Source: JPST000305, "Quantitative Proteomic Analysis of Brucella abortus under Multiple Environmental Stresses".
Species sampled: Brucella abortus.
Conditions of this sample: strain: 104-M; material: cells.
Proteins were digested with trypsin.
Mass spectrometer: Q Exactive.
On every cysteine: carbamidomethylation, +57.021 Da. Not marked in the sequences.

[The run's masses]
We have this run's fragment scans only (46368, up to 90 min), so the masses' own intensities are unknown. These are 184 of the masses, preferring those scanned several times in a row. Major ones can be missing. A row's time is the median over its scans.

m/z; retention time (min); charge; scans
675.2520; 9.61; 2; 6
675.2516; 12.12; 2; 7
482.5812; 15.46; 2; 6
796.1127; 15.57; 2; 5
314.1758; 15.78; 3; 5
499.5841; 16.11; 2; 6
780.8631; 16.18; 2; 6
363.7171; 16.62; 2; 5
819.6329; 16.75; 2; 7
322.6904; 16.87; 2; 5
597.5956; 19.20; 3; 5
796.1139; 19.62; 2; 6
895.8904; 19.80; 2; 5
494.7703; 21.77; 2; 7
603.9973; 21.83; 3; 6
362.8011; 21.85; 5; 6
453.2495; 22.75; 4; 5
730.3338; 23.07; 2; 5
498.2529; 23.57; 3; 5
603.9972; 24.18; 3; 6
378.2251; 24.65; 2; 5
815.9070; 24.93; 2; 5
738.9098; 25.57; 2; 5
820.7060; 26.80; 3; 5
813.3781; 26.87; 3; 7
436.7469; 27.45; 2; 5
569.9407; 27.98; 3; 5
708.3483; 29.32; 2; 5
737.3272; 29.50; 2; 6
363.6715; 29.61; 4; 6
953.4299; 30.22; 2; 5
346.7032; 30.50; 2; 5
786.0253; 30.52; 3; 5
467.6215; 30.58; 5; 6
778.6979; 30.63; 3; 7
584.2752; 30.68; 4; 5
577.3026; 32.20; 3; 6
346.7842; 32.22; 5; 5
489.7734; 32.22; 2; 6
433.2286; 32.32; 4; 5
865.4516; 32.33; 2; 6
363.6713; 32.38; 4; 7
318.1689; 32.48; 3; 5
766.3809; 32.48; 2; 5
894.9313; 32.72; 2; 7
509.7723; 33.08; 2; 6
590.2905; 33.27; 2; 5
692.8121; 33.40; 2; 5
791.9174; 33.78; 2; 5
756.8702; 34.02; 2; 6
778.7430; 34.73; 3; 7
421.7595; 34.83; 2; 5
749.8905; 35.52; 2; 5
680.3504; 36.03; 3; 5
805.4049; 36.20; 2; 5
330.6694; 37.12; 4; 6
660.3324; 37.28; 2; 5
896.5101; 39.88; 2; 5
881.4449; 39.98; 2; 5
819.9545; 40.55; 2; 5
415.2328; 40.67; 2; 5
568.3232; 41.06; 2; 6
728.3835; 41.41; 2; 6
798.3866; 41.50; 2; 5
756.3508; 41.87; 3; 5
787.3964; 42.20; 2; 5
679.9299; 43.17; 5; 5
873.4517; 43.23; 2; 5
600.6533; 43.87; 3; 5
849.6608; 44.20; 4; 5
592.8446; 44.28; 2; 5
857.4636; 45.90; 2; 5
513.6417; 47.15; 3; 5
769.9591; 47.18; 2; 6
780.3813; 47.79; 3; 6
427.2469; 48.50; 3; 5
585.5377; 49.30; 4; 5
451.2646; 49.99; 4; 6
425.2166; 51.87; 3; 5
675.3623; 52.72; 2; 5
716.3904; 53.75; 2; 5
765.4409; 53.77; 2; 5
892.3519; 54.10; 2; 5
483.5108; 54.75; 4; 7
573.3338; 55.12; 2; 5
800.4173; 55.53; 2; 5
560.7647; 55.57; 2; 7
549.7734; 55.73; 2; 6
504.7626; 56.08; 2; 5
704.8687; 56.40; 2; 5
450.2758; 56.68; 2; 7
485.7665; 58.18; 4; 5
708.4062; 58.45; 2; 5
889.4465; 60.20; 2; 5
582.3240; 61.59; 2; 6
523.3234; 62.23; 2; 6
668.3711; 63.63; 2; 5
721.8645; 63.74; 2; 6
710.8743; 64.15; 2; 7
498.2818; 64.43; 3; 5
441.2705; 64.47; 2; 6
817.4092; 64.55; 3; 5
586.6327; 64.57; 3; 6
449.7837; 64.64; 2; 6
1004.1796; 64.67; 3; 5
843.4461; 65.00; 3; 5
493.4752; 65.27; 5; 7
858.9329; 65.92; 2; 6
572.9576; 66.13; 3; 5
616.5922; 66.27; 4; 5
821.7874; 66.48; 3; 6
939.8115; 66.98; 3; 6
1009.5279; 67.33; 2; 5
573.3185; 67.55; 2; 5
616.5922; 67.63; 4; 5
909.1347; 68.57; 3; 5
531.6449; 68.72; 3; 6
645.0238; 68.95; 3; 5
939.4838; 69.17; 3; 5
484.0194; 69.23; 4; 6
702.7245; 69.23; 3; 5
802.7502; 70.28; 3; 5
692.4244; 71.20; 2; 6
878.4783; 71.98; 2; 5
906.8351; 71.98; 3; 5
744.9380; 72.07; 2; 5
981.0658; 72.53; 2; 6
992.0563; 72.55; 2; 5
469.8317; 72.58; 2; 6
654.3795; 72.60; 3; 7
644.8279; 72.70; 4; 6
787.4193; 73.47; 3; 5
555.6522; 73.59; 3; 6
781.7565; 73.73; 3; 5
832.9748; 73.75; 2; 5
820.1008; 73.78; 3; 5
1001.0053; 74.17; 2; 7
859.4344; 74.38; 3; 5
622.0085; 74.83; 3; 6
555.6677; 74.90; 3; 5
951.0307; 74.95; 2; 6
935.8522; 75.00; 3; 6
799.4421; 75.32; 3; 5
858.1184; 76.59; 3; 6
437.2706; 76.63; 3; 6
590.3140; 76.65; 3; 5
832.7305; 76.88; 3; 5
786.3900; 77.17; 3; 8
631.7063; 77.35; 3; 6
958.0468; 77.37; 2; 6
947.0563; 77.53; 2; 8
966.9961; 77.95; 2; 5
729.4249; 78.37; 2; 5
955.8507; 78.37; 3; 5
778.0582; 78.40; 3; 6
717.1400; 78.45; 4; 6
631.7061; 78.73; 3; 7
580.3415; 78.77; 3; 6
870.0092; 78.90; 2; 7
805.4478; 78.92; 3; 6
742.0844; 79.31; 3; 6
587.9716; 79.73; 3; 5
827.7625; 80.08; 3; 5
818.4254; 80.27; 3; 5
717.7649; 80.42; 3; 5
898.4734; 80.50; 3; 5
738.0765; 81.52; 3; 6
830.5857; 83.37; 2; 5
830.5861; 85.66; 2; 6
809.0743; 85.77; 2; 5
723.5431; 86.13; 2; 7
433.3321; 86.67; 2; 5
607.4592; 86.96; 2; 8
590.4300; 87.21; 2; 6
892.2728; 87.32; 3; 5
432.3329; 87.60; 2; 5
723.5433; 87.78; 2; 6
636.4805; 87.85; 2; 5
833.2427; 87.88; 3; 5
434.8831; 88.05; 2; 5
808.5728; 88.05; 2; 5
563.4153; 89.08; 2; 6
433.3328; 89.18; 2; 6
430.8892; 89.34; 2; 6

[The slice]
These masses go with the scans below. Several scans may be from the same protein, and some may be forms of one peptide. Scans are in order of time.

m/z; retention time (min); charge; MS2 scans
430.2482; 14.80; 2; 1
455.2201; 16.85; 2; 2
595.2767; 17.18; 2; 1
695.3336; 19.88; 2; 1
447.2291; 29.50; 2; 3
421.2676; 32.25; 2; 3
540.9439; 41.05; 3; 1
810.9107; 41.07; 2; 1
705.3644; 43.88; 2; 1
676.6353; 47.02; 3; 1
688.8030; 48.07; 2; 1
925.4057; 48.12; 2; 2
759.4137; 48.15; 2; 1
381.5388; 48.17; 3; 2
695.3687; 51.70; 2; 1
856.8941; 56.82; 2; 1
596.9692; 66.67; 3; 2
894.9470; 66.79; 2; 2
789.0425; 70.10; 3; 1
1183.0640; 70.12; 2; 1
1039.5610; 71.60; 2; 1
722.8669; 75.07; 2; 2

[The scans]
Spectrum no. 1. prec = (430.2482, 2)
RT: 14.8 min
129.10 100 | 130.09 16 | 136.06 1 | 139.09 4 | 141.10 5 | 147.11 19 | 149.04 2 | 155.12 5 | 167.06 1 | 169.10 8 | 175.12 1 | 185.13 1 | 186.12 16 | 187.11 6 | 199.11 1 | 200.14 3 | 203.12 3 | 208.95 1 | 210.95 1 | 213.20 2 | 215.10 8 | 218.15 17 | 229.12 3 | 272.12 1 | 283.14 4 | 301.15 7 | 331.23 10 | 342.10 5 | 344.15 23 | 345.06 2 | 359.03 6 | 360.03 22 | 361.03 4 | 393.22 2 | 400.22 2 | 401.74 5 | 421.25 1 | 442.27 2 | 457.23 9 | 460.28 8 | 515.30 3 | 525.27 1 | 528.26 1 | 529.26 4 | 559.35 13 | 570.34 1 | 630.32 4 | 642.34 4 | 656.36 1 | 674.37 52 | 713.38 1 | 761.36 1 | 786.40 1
First choice: GKDVELAK (confidence 99%)
Protein: nitrate reductase (quinone) (narG, Q577B4)
Fragment matches: y1-18 = 129.10, y1 = 147.11, b2-17 = 169.10, int LA = 185.13, b2 = 186.12, int DV-28 = 187.11, y2-18 = 200.14, int DV = 215.10, y2 = 218.15, int VE = 229.12, b3-18 = 283.14, b3 = 301.15, y3 = 331.23, int DVE = 344.15, y7-17^2 = 393.22, b4 = 400.22, y7^2 = 401.74, prec-18^2 = 421.25, y4-18 = 442.27, int DVEL = 457.23, y4 = 460.28, b5 = 529.26, y5 = 559.35, b6 = 642.34, y6-18 = 656.36, y6 = 674.37, b7 = 713.38

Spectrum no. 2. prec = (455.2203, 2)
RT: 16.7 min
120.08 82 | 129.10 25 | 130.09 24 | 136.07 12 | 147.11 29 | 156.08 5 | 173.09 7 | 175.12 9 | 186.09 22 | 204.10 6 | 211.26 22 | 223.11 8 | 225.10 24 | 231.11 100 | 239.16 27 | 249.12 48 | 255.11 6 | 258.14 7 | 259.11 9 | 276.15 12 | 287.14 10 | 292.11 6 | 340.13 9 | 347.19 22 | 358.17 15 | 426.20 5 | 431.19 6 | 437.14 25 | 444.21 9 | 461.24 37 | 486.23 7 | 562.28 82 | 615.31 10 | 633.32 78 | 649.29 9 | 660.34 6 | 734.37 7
First choice: EFATNAEK (confidence 99%)
Protein: nitrate reductase (quinone) (narG, Q577B4)
Fragment matches: imm F = 120.08, y1-18 = 129.10, y1-17 = 130.09, y1 = 147.11, int AT = 173.09, int NA = 186.09, a2 = 249.12, y2-18 = 258.14, b2-18 = 259.11, y2 = 276.15, int ATN = 287.14, y3 = 347.19, int ATNA = 358.17, b4-18 = 431.19, y4-17 = 444.21, y4 = 461.24, y5 = 562.28, y6-18 = 615.31, y6 = 633.32

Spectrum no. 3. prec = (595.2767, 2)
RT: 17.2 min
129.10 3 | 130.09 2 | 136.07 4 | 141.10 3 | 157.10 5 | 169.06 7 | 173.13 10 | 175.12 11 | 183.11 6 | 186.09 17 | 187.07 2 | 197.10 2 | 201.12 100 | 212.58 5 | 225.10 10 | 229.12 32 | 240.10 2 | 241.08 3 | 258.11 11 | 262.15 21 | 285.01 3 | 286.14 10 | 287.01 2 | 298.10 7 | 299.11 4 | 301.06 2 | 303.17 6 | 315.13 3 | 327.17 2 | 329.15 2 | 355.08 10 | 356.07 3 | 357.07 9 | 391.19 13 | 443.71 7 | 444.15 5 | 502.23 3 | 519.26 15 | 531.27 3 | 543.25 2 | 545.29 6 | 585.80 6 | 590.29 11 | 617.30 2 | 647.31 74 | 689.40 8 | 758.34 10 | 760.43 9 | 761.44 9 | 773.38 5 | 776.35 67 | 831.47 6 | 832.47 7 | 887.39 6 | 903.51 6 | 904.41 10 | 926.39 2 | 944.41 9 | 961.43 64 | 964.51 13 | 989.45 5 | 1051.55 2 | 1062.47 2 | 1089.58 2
First choice: DLGQEGAQESR (confidence 99%)
Protein: nitrate reductase (quinone) (narG, Q577B4)
Fragment matches: int EG-18 = 169.06, y1 = 175.12, int GQ = 186.09, int EG = 187.07, a2 = 201.12, b2 = 229.12, int QE-18 = 240.10, int QE = 258.11, y2 = 262.15, b3 = 286.14, int GQE = 315.13, int AQE = 329.15, y3 = 391.19, y8-18^2 = 443.71, y4-17 = 502.23, y4 = 519.26, b5 = 543.25, y5 = 590.29, y6 = 647.31, y7-18 = 758.34, y7 = 776.35, y8-17 = 887.39, y8 = 904.41, y9-17 = 944.41, y9 = 961.43

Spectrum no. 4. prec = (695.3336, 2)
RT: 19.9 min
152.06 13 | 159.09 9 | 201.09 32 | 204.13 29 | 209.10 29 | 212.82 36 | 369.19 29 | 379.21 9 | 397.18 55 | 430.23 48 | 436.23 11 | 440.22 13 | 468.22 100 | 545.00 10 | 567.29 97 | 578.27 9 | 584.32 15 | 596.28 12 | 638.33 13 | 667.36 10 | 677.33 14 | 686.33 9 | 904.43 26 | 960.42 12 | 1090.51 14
First choice: EAVWHEHAPEGK (confidence 99%)
Protein: nitrate reductase (quinone) (narG, Q577B4)
Fragment matches: imm W = 159.09, b2 = 201.09, y2 = 204.13, int HA = 209.10, y4 = 430.23, b4-18 = 468.22, y6 = 638.33, prec-18^2 = 686.33, y8 = 904.43, b8 = 960.42, y9 = 1090.51

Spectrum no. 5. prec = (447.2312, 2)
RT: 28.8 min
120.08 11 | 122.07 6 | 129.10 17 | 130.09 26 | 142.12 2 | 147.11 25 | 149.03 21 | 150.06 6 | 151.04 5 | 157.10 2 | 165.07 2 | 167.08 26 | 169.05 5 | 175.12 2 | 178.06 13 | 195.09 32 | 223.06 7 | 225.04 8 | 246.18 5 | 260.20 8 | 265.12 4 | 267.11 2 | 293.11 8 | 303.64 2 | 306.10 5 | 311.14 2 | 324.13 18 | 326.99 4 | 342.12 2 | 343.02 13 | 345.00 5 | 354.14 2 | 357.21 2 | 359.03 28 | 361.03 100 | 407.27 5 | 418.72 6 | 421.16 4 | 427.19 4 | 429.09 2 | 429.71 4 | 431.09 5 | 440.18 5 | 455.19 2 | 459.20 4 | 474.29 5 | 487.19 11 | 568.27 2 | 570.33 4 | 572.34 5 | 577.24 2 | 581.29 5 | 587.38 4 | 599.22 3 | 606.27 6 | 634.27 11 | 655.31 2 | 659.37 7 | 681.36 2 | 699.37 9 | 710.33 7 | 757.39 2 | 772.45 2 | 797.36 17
First choice: GHEYFLK (confidence 99%)
Protein: nitrate reductase (quinone) (narG, Q577B4)
Fragment matches: imm F = 120.08, y1-18 = 129.10, y1-17 = 130.09, y1 = 147.11, b2 = 195.09, y2 = 260.20, b3 = 324.13, y3 = 407.27, y6^2 = 418.72, int EYF = 440.18, a4 = 459.20, b4 = 487.19, y4 = 570.33, int HEYF = 577.24, a5 = 606.27, b5 = 634.27, y5-18 = 681.36, y5 = 699.37
Probably co-isolated: ITTDHISPAGSIK (3+), giving b5 = 568.27, y6 = 572.34, y7 = 659.37, y8 = 772.45

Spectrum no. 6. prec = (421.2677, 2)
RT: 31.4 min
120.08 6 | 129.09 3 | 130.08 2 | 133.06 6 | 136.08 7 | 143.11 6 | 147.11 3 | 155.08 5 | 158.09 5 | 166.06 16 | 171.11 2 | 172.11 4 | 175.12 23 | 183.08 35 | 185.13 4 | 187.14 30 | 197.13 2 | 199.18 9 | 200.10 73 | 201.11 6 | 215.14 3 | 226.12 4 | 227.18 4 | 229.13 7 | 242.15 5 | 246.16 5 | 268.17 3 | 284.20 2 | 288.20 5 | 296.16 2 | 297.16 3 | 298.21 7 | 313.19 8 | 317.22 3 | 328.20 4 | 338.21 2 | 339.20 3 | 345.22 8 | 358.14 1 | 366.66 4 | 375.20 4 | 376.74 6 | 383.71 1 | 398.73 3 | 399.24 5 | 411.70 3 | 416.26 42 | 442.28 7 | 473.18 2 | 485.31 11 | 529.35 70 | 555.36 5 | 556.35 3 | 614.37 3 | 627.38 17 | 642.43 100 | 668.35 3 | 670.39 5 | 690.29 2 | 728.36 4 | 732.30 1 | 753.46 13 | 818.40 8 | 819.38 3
First choice: AQIIAVAR (confidence 99%)
Protein: nitrate reductase (quinone) (narG, Q577B4)
Fragment matches: y1-17 = 158.09, int AV = 171.11, a2 = 172.11, y1 = 175.12, b2-17 = 183.08, int IA = 185.13, int II-28 = 199.18, b2 = 200.10, int II = 227.18, y2-17 = 229.13, int QI = 242.15, y2 = 246.16, int IAV = 284.20, b3-17 = 296.16, int IIA = 298.21, b3 = 313.19, y3-17 = 328.20, y3 = 345.22, y4-17 = 399.24, y4 = 416.26, y5 = 529.35, y6 = 642.43, y7-17 = 753.46

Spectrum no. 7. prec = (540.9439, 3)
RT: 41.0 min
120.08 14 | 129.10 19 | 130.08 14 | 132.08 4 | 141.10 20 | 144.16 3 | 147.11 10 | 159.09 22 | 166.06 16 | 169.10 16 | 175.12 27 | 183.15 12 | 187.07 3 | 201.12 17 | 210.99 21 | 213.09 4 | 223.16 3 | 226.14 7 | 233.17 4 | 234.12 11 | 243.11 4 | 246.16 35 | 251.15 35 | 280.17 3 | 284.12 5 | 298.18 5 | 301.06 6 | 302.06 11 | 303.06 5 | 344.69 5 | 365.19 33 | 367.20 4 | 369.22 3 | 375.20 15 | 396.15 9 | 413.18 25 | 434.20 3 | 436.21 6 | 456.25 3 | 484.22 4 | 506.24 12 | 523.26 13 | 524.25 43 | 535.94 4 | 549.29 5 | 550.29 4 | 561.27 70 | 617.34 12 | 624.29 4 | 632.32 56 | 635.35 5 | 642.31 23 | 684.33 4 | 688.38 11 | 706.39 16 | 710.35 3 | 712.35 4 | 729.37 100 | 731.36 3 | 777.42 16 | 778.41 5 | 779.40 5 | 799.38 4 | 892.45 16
First choice: IHPLSSAADPAWEAR (confidence 99%)
Protein: nitrate reductase (quinone) (narG, Q577B4)
Fragment matches: int PA-28 = 141.10, int PA = 169.10, y1 = 175.12, int AD = 187.07, int LS = 201.12, int DP = 213.09, a2 = 223.16, y2 = 246.16, b2 = 251.15, int PLS-18 = 280.17, int ADP = 284.12, int PLS = 298.18, b7-18^2 = 344.69, y6^2 = 365.19, y3 = 375.20, int PLSSA = 456.25, y4 = 561.27, b6-18 = 617.34, y5 = 632.32, b6 = 635.35, b7-18 = 688.38, b7 = 706.39, y6-17 = 712.35, y6 = 729.37, b9 = 892.45

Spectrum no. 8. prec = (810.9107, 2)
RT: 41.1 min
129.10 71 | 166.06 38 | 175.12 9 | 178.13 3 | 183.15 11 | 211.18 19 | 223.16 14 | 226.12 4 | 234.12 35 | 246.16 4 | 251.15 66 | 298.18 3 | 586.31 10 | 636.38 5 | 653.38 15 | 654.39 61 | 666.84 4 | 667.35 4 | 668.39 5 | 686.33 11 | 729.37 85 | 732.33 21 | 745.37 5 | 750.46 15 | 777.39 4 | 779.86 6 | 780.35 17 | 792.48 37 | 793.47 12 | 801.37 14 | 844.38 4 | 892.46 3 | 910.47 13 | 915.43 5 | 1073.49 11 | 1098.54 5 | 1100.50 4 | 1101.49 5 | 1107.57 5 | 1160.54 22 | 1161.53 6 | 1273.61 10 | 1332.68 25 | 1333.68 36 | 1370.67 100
The same neutral mass as scan 7, at another charge and at about the same time. The peaks in common include scan 7's b2, b9, y1, y2 and y6.
First choice: IHPLSSAADPAWEAR (confidence 99%)
Protein: nitrate reductase (quinone) (narG, Q577B4)
Fragment matches: y1 = 175.12, a2 = 223.16, y2 = 246.16, b2 = 251.15, int PLS = 298.18, y6 = 729.37, y14-18^2 = 745.37, y7 = 844.38, b9 = 892.46, y8 = 915.43, y10 = 1073.49, y11 = 1160.54, y12 = 1273.61, y13 = 1370.67

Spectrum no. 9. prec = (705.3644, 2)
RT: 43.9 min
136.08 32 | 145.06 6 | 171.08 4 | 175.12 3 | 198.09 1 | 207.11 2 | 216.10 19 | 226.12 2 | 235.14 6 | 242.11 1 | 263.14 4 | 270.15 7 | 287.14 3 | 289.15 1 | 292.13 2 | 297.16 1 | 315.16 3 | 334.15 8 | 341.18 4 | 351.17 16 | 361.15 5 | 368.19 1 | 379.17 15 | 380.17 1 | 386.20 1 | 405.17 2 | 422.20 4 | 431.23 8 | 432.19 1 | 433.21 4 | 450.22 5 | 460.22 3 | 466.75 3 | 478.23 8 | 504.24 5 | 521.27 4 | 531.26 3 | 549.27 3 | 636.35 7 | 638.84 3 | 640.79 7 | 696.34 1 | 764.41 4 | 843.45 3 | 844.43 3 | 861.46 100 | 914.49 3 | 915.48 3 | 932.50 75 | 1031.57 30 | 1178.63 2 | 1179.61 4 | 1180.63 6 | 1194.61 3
First choice: SGAYVAPQGSIGFR (confidence 99%)
Protein: nitrate reductase (quinone) (narG, Q577B4)
Fragment matches: imm Y = 136.08, b2 = 145.06, y1 = 175.12, b3-18 = 198.09, b3 = 216.10, int PQ = 226.12, int YV = 263.14, int GAY = 292.13, int APQ = 297.16, b4-18 = 361.15, int QGSI = 386.20, y8^2 = 431.23, b5-18 = 460.22, y9^2 = 466.75, b5 = 478.23, a6 = 521.27, b6-18 = 531.26, b6 = 549.27, y6 = 636.35, y7 = 764.41, y8-18 = 843.45, y8-17 = 844.43, y8 = 861.46, y9-18 = 914.49, y9-17 = 915.48, y9 = 932.50, y10 = 1031.57

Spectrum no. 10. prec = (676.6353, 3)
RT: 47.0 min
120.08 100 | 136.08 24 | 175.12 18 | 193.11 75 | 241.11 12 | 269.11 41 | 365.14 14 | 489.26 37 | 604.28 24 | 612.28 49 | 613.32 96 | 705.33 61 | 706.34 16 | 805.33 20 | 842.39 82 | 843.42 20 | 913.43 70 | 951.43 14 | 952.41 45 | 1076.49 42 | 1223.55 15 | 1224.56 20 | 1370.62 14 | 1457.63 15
First choice: HMNSTSFFYAHTDQWR (confidence 99%)
Protein: nitrate reductase (quinone) (narG, Q577B4)
Fragment matches: imm F = 120.08, imm Y = 136.08, y1 = 175.12, a2 = 241.11, b2 = 269.11, b3-18 = 365.14, y3 = 489.26, y4 = 604.28, y9^2 = 612.28, y5 = 705.33, b7 = 805.33, y6 = 842.39, y7 = 913.43, b8 = 952.41, y8 = 1076.49, y9 = 1223.55, y9 isotope = 1224.56, y10 = 1370.62, y11 = 1457.63

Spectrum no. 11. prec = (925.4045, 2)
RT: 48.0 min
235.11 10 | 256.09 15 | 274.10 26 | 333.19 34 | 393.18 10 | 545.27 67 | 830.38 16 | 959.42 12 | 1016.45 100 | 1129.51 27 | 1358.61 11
First choice: ASDFADNLGEGNNPDWK (confidence 99%)
Protein: nitrate reductase (quinone) (narG, Q577B4)
Fragment matches: b3-18 = 256.09, b3 = 274.10, y2 = 333.19, y4 = 545.27, y7 = 830.38, y8 = 959.42, y9 = 1016.45, y12 = 1358.61

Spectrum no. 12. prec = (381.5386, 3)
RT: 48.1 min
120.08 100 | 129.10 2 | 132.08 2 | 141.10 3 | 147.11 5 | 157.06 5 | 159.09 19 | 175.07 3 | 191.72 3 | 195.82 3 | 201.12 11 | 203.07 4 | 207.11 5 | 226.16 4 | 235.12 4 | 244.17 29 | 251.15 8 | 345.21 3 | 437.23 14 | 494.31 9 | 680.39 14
First choice: FSDLWLHPK (confidence 98%)
Protein: nitrate reductase (quinone) (narG, Q577B4)
Fragment matches: imm F = 120.08, y1-18 = 129.10, y1 = 147.11, imm W = 159.09, int SD-28 = 175.07, int SD = 203.07, a2 = 207.11, y2-18 = 226.16, int HP = 235.12, y2 = 244.17, int LH = 251.15, int WLH = 437.23, y4 = 494.31, y5 = 680.39

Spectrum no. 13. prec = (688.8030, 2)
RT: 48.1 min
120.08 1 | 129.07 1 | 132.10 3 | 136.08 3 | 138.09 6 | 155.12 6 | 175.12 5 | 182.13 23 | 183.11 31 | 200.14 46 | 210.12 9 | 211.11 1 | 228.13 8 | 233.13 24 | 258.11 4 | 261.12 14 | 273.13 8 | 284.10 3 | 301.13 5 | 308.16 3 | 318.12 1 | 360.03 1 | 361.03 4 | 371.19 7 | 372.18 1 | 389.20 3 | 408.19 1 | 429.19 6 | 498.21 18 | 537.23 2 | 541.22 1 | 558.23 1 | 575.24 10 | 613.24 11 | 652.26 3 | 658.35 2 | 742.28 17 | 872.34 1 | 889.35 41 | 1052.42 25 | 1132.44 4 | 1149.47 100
First choice: QVPYFEDYCR (confidence 99%)
Protein: nitrate reductase (quinone) (narG, Q577B4)
Fragment matches: imm F = 120.08, imm Y = 136.08, y1 = 175.12, a2 = 200.14, b2-18 = 210.12, b2-17 = 211.11, b2 = 228.13, int PY-28 = 233.13, int PY = 261.12, b3-17 = 308.16, y2-17 = 318.12, int PYF = 408.19, y3 = 498.21, int PYFE = 537.23, y8^2 = 575.24, y4 = 613.24, y5 = 742.28, y6 = 889.35, y7 = 1052.42, y8-17 = 1132.44, y8 = 1149.47

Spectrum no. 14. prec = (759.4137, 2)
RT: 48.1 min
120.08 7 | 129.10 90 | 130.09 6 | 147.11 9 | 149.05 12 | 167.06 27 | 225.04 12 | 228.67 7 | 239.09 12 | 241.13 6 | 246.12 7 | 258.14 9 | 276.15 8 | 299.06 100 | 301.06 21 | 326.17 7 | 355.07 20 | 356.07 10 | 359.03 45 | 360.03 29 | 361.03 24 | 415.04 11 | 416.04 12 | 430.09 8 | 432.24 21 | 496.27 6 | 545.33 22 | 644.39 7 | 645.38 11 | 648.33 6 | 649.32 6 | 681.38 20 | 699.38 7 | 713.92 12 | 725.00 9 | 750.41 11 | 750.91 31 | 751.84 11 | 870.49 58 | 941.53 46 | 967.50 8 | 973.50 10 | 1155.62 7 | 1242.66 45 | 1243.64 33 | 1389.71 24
First choice: KFSDVAPEVLGVEK (confidence 99%)
Protein: nitrate reductase (quinone) (narG, Q577B4)
Fragment matches: imm F = 120.08, y1-18 = 129.10, y1-17 = 130.09, y1 = 147.11, y2-18 = 258.14, y2 = 276.15, int PEV = 326.17, y4 = 432.24, int PEVLG = 496.27, y5 = 545.33, y6 = 644.39, b6 = 648.33, prec-18^2 = 750.41, prec-17^2 = 750.91, y8 = 870.49, y9 = 941.53, b9 = 973.50, y11 = 1155.62, b12 = 1242.66, y13 = 1389.71

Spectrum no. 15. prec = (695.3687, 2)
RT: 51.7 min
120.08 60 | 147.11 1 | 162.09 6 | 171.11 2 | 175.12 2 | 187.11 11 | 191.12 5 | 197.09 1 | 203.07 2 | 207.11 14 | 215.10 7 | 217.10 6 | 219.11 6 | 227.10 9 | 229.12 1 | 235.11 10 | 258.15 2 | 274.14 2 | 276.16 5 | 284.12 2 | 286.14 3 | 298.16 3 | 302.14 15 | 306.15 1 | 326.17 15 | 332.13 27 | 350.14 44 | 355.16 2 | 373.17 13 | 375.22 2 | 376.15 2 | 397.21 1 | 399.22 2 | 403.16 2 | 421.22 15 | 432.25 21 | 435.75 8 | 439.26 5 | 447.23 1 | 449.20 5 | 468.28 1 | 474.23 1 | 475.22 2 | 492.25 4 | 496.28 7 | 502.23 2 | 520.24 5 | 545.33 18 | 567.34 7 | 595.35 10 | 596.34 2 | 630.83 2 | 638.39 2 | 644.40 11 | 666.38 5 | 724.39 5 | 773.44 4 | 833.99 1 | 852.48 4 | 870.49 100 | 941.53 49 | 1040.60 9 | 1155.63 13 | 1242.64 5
Compared with scan 14, the neutral mass is about 128.09 Da lighter. Shared peaks include that scan's y1, y2, y4, y5, y6, y8, y9 and y11. Moved by the same mass: that scan's b6 to 520.24 (b5 here).
First choice: FSDVAPEVLGVEK (confidence 99%)
Protein: nitrate reductase (quinone) (narG, Q577B4)
Fragment matches: imm F = 120.08, y1 = 147.11, int VA = 171.11, int DV-28 = 187.11, int SD = 203.07, a2 = 207.11, int DV = 215.10, b2-18 = 217.10, int PE = 227.10, int EV = 229.12, b2 = 235.11, y2-18 = 258.15, y2 = 276.16, int SDV-18 = 284.12, int DVA = 286.14, int SDV = 302.14, int PEV = 326.17, b3-18 = 332.13, b3 = 350.14, int SDVA = 373.17, y3 = 375.22, int VAPE = 397.21, int EVLG = 399.22, y4 = 432.25, y8^2 = 435.75, int PEVL = 439.26, b4 = 449.20, a5 = 492.25, int PEVLG = 496.28, b5-18 = 502.23, b5 = 520.24, y5 = 545.33, int PEVLGV = 595.35, y6 = 644.40, y7 = 773.44, y8-18 = 852.48, y8 = 870.49, y9 = 941.53, y10 = 1040.60, y11 = 1155.63

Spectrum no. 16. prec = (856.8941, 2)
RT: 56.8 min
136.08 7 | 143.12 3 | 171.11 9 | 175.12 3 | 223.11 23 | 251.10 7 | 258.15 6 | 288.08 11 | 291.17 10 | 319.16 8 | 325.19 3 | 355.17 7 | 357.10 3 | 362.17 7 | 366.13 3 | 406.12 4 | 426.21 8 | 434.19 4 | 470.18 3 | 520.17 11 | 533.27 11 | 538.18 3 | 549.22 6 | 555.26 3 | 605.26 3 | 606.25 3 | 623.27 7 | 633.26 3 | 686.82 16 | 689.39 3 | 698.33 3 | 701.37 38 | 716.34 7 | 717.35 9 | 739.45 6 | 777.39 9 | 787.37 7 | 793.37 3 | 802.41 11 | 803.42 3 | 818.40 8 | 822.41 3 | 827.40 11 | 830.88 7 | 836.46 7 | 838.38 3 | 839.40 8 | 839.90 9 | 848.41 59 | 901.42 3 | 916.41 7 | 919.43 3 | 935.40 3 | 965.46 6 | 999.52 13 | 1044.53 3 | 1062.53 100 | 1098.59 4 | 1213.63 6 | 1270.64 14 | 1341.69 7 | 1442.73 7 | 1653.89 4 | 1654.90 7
First choice: SYDDGLPYTPAWAEK (confidence 99%)
Protein: nitrate reductase (quinone) (narG, Q577B4)
Fragment matches: imm Y = 136.08, a2 = 223.11, b2 = 251.10, y2-18 = 258.15, int DDG = 288.08, int PYT = 362.17, b3 = 366.13, int PAWA = 426.21, b5-18 = 520.17, y4 = 533.27, b5 = 538.18, int PAWAE = 555.26, b6-18 = 633.26, y6 = 701.37, int PYTPAW = 716.34, y7 = 802.41, y9 = 1062.53
Probably co-isolated: VAVTAGDVYFGTAATIR (2+), giving b2 = 171.11, y1 = 175.12, y8 = 836.46, y9 = 999.52, y10 = 1098.59, y11 = 1213.63, y12 = 1270.64, y13 = 1341.69, y14 = 1442.73

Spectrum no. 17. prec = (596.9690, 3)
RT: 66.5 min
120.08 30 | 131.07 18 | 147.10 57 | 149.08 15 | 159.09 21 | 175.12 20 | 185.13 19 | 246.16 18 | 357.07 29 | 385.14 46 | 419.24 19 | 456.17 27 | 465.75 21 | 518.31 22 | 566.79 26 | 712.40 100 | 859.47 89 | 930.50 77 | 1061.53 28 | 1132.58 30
First choice: QGTDAALAMAFGHVMLR (confidence 99%)
Protein: nitrate reductase (quinone) (narG, Q577B4)
Fragment matches: imm F = 120.08, y1 = 175.12, int AL = 185.13, b4-17 = 385.14, y3 = 419.24, b5-17 = 456.17, y8^2 = 465.75, y4 = 518.31, y10^2 = 566.79, y6 = 712.40, y7 = 859.47, y8 = 930.50, y9 = 1061.53, y10 = 1132.58

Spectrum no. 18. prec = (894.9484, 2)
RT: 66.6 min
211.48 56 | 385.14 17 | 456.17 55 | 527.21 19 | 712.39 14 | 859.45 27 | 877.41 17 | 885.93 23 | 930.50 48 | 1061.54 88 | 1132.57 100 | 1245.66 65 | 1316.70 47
Same neutral mass as scan 17, at another charge and at about the same time. Shared peaks include scan 17's y6, y7, y8, y9 and y10.
First choice: QGTDAALAMAFGHVMLR (confidence 90%)
Protein: nitrate reductase (quinone) (narG, Q577B4)
Fragment matches: b4-17 = 385.14, b5-17 = 456.17, b6-17 = 527.21, y6 = 712.39, y7 = 859.45, prec-18^2 = 885.93, y8 = 930.50, y9 = 1061.54, y10 = 1132.57, y11 = 1245.66, y12 = 1316.70

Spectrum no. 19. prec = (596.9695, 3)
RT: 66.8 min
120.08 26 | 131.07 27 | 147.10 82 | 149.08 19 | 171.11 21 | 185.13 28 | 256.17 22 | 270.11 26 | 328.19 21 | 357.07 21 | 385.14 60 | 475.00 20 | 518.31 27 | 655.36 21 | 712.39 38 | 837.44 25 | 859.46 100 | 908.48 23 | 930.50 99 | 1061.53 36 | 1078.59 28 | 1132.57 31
The same precursor as scan 17 and at about the same time. Shared peaks include scan 17's y4, y6, y7, y8, y9 and y10.
First choice: QGTDAALAMAFGHVMLR (confidence 90%)
Protein: nitrate reductase (quinone) (narG, Q577B4)
Fragment matches: imm F = 120.08, int AL = 185.13, int AAL = 256.17, b3-17 = 270.11, y5^2 = 328.19, b4-17 = 385.14, y4 = 518.31, y5 = 655.36, y6 = 712.39, y7 = 859.46, y8 = 930.50, y9 = 1061.53, y10 = 1132.57

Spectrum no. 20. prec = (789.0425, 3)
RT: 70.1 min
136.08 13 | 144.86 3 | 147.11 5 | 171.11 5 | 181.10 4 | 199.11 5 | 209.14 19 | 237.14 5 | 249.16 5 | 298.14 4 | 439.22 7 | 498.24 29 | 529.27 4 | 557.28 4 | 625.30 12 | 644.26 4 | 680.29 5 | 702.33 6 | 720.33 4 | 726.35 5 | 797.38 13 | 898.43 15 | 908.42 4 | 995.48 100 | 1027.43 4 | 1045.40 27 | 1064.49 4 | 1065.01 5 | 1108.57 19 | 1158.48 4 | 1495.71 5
First choice: MSTTCVYSDIVLPTATWYEK (confidence 99%)
Protein: nitrate reductase (quinone) (narG, Q577B4)
Fragment matches: imm Y = 136.08, y1 = 147.11, int PT-28 = 171.11, int PT-18 = 181.10, int PT = 199.11, y3 = 439.22, y8^2 = 498.24, int PTATW = 557.28, y4 = 625.30, b6 = 680.29, y5 = 726.35, y6 = 797.38, y7 = 898.43, y8 = 995.48, b9 = 1045.40, y18-18^2 = 1065.01, y9 = 1108.57, b10 = 1158.48

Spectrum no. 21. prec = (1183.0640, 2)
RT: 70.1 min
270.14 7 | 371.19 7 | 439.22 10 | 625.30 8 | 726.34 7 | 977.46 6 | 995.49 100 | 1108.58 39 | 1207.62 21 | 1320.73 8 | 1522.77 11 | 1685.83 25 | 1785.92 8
The same neutral mass as scan 20, at another charge and at about the same time. Shared peaks include that scan's y3, y4, y5, y8 and y9.
First choice: MSTTCVYSDIVLPTATWYEK (confidence 90%)
Protein: nitrate reductase (quinone) (narG, Q577B4)
Fragment matches: int PTA = 270.14, int PTAT = 371.19, y3 = 439.22, y4 = 625.30, y5 = 726.34, y8-18 = 977.46, y8 = 995.49, y9 = 1108.58, y10 = 1207.62, y11 = 1320.73, y13 = 1522.77, y14 = 1685.83

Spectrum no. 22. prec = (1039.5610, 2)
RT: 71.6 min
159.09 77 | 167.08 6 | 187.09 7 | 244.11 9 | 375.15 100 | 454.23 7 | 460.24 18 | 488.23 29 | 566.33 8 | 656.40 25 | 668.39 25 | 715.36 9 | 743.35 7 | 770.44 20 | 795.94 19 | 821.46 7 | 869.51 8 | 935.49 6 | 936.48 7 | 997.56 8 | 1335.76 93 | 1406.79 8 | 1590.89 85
First choice: MGWLPSAPQLQVNPLEVAK (confidence 90%)
Protein: nitrate reductase (quinone) (narG, Q577B4)
Fragment matches: imm W = 159.09, int GW = 244.11, b3 = 375.15, int NPLE = 454.23, b4 = 488.23, int PQLQV = 566.33, y6 = 656.40, y12^2 = 668.39, a7 = 715.36, b7 = 743.35, y7 = 770.44, y15^2 = 795.94, y8 = 869.51, y9 = 997.56, y12 = 1335.76, y13 = 1406.79, y15 = 1590.89

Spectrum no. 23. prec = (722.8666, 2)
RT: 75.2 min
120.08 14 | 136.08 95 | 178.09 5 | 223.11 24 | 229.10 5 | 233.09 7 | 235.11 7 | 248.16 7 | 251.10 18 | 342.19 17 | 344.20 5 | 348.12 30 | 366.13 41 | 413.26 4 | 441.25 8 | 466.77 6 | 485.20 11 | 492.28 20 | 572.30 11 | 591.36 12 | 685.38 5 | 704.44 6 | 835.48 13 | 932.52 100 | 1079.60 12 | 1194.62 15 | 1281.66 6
First choice: YSDFPMLVMLTK (confidence 99%)
Protein: nitrate reductase (quinone) (narG, Q577B4)
Fragment matches: imm F = 120.08, imm Y = 136.08, a2 = 223.11, int PM = 229.10, b2-18 = 233.09, y2 = 248.16, b2 = 251.10, int PML = 342.19, int MLV = 344.20, b3-18 = 348.12, b3 = 366.13, int PMLV = 441.25, y8^2 = 466.77, y4 = 492.28, int PMLVM = 572.30, y5 = 591.36, int PMLVML = 685.38, y6 = 704.44, y7 = 835.48, y8 = 932.52, y9 = 1079.60, y10 = 1194.62, y11 = 1281.66

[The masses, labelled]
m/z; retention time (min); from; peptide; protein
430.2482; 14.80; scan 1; GKDVELAK; narG
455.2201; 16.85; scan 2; EFATNAEK; narG
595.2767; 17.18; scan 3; DLGQEGAQESR; narG
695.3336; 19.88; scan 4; EAVWHEHAPEGK; narG
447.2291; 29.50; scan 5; GHEYFLK; narG
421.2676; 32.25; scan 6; AQIIAVAR; narG
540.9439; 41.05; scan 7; IHPLSSAADPAWEAR; narG
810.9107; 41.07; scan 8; IHPLSSAADPAWEAR; narG
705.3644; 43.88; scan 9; SGAYVAPQGSIGFR; narG
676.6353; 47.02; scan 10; HMNSTSFFYAHTDQWR; narG
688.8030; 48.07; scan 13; QVPYFEDYCR; narG
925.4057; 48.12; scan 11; ASDFADNLGEGNNPDWK; narG
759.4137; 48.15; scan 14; KFSDVAPEVLGVEK; narG
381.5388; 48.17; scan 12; FSDLWLHPK; narG
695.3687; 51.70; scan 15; FSDVAPEVLGVEK; narG
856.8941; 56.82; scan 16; SYDDGLPYTPAWAEK; narG
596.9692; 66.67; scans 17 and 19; QGTDAALAMAFGHVMLR; narG
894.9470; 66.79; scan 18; QGTDAALAMAFGHVMLR; narG
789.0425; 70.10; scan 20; MSTTCVYSDIVLPTATWYEK; narG
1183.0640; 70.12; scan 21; MSTTCVYSDIVLPTATWYEK; narG
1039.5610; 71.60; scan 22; MGWLPSAPQLQVNPLEVAK; narG
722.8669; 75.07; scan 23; YSDFPMLVMLTK; narG

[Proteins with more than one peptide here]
- Scans 1, 2, 3, 4, 5, 6, 7, 8, 9, 10, 11, 12, 13, 14, 15, 16, 17, 18, 19, 20, 21, 22 and 23: 19 peptides of nitrate reductase (quinone) (narG, Q577B4). These scans cover residues 291-316, 323-332, 334-345, 358-374, 382-395, 411-418, 497-511, 518-533, 606-621, 654-672, 725-731, 744-766, 777-796, 808-822 and 834-847 of its 1244 residues.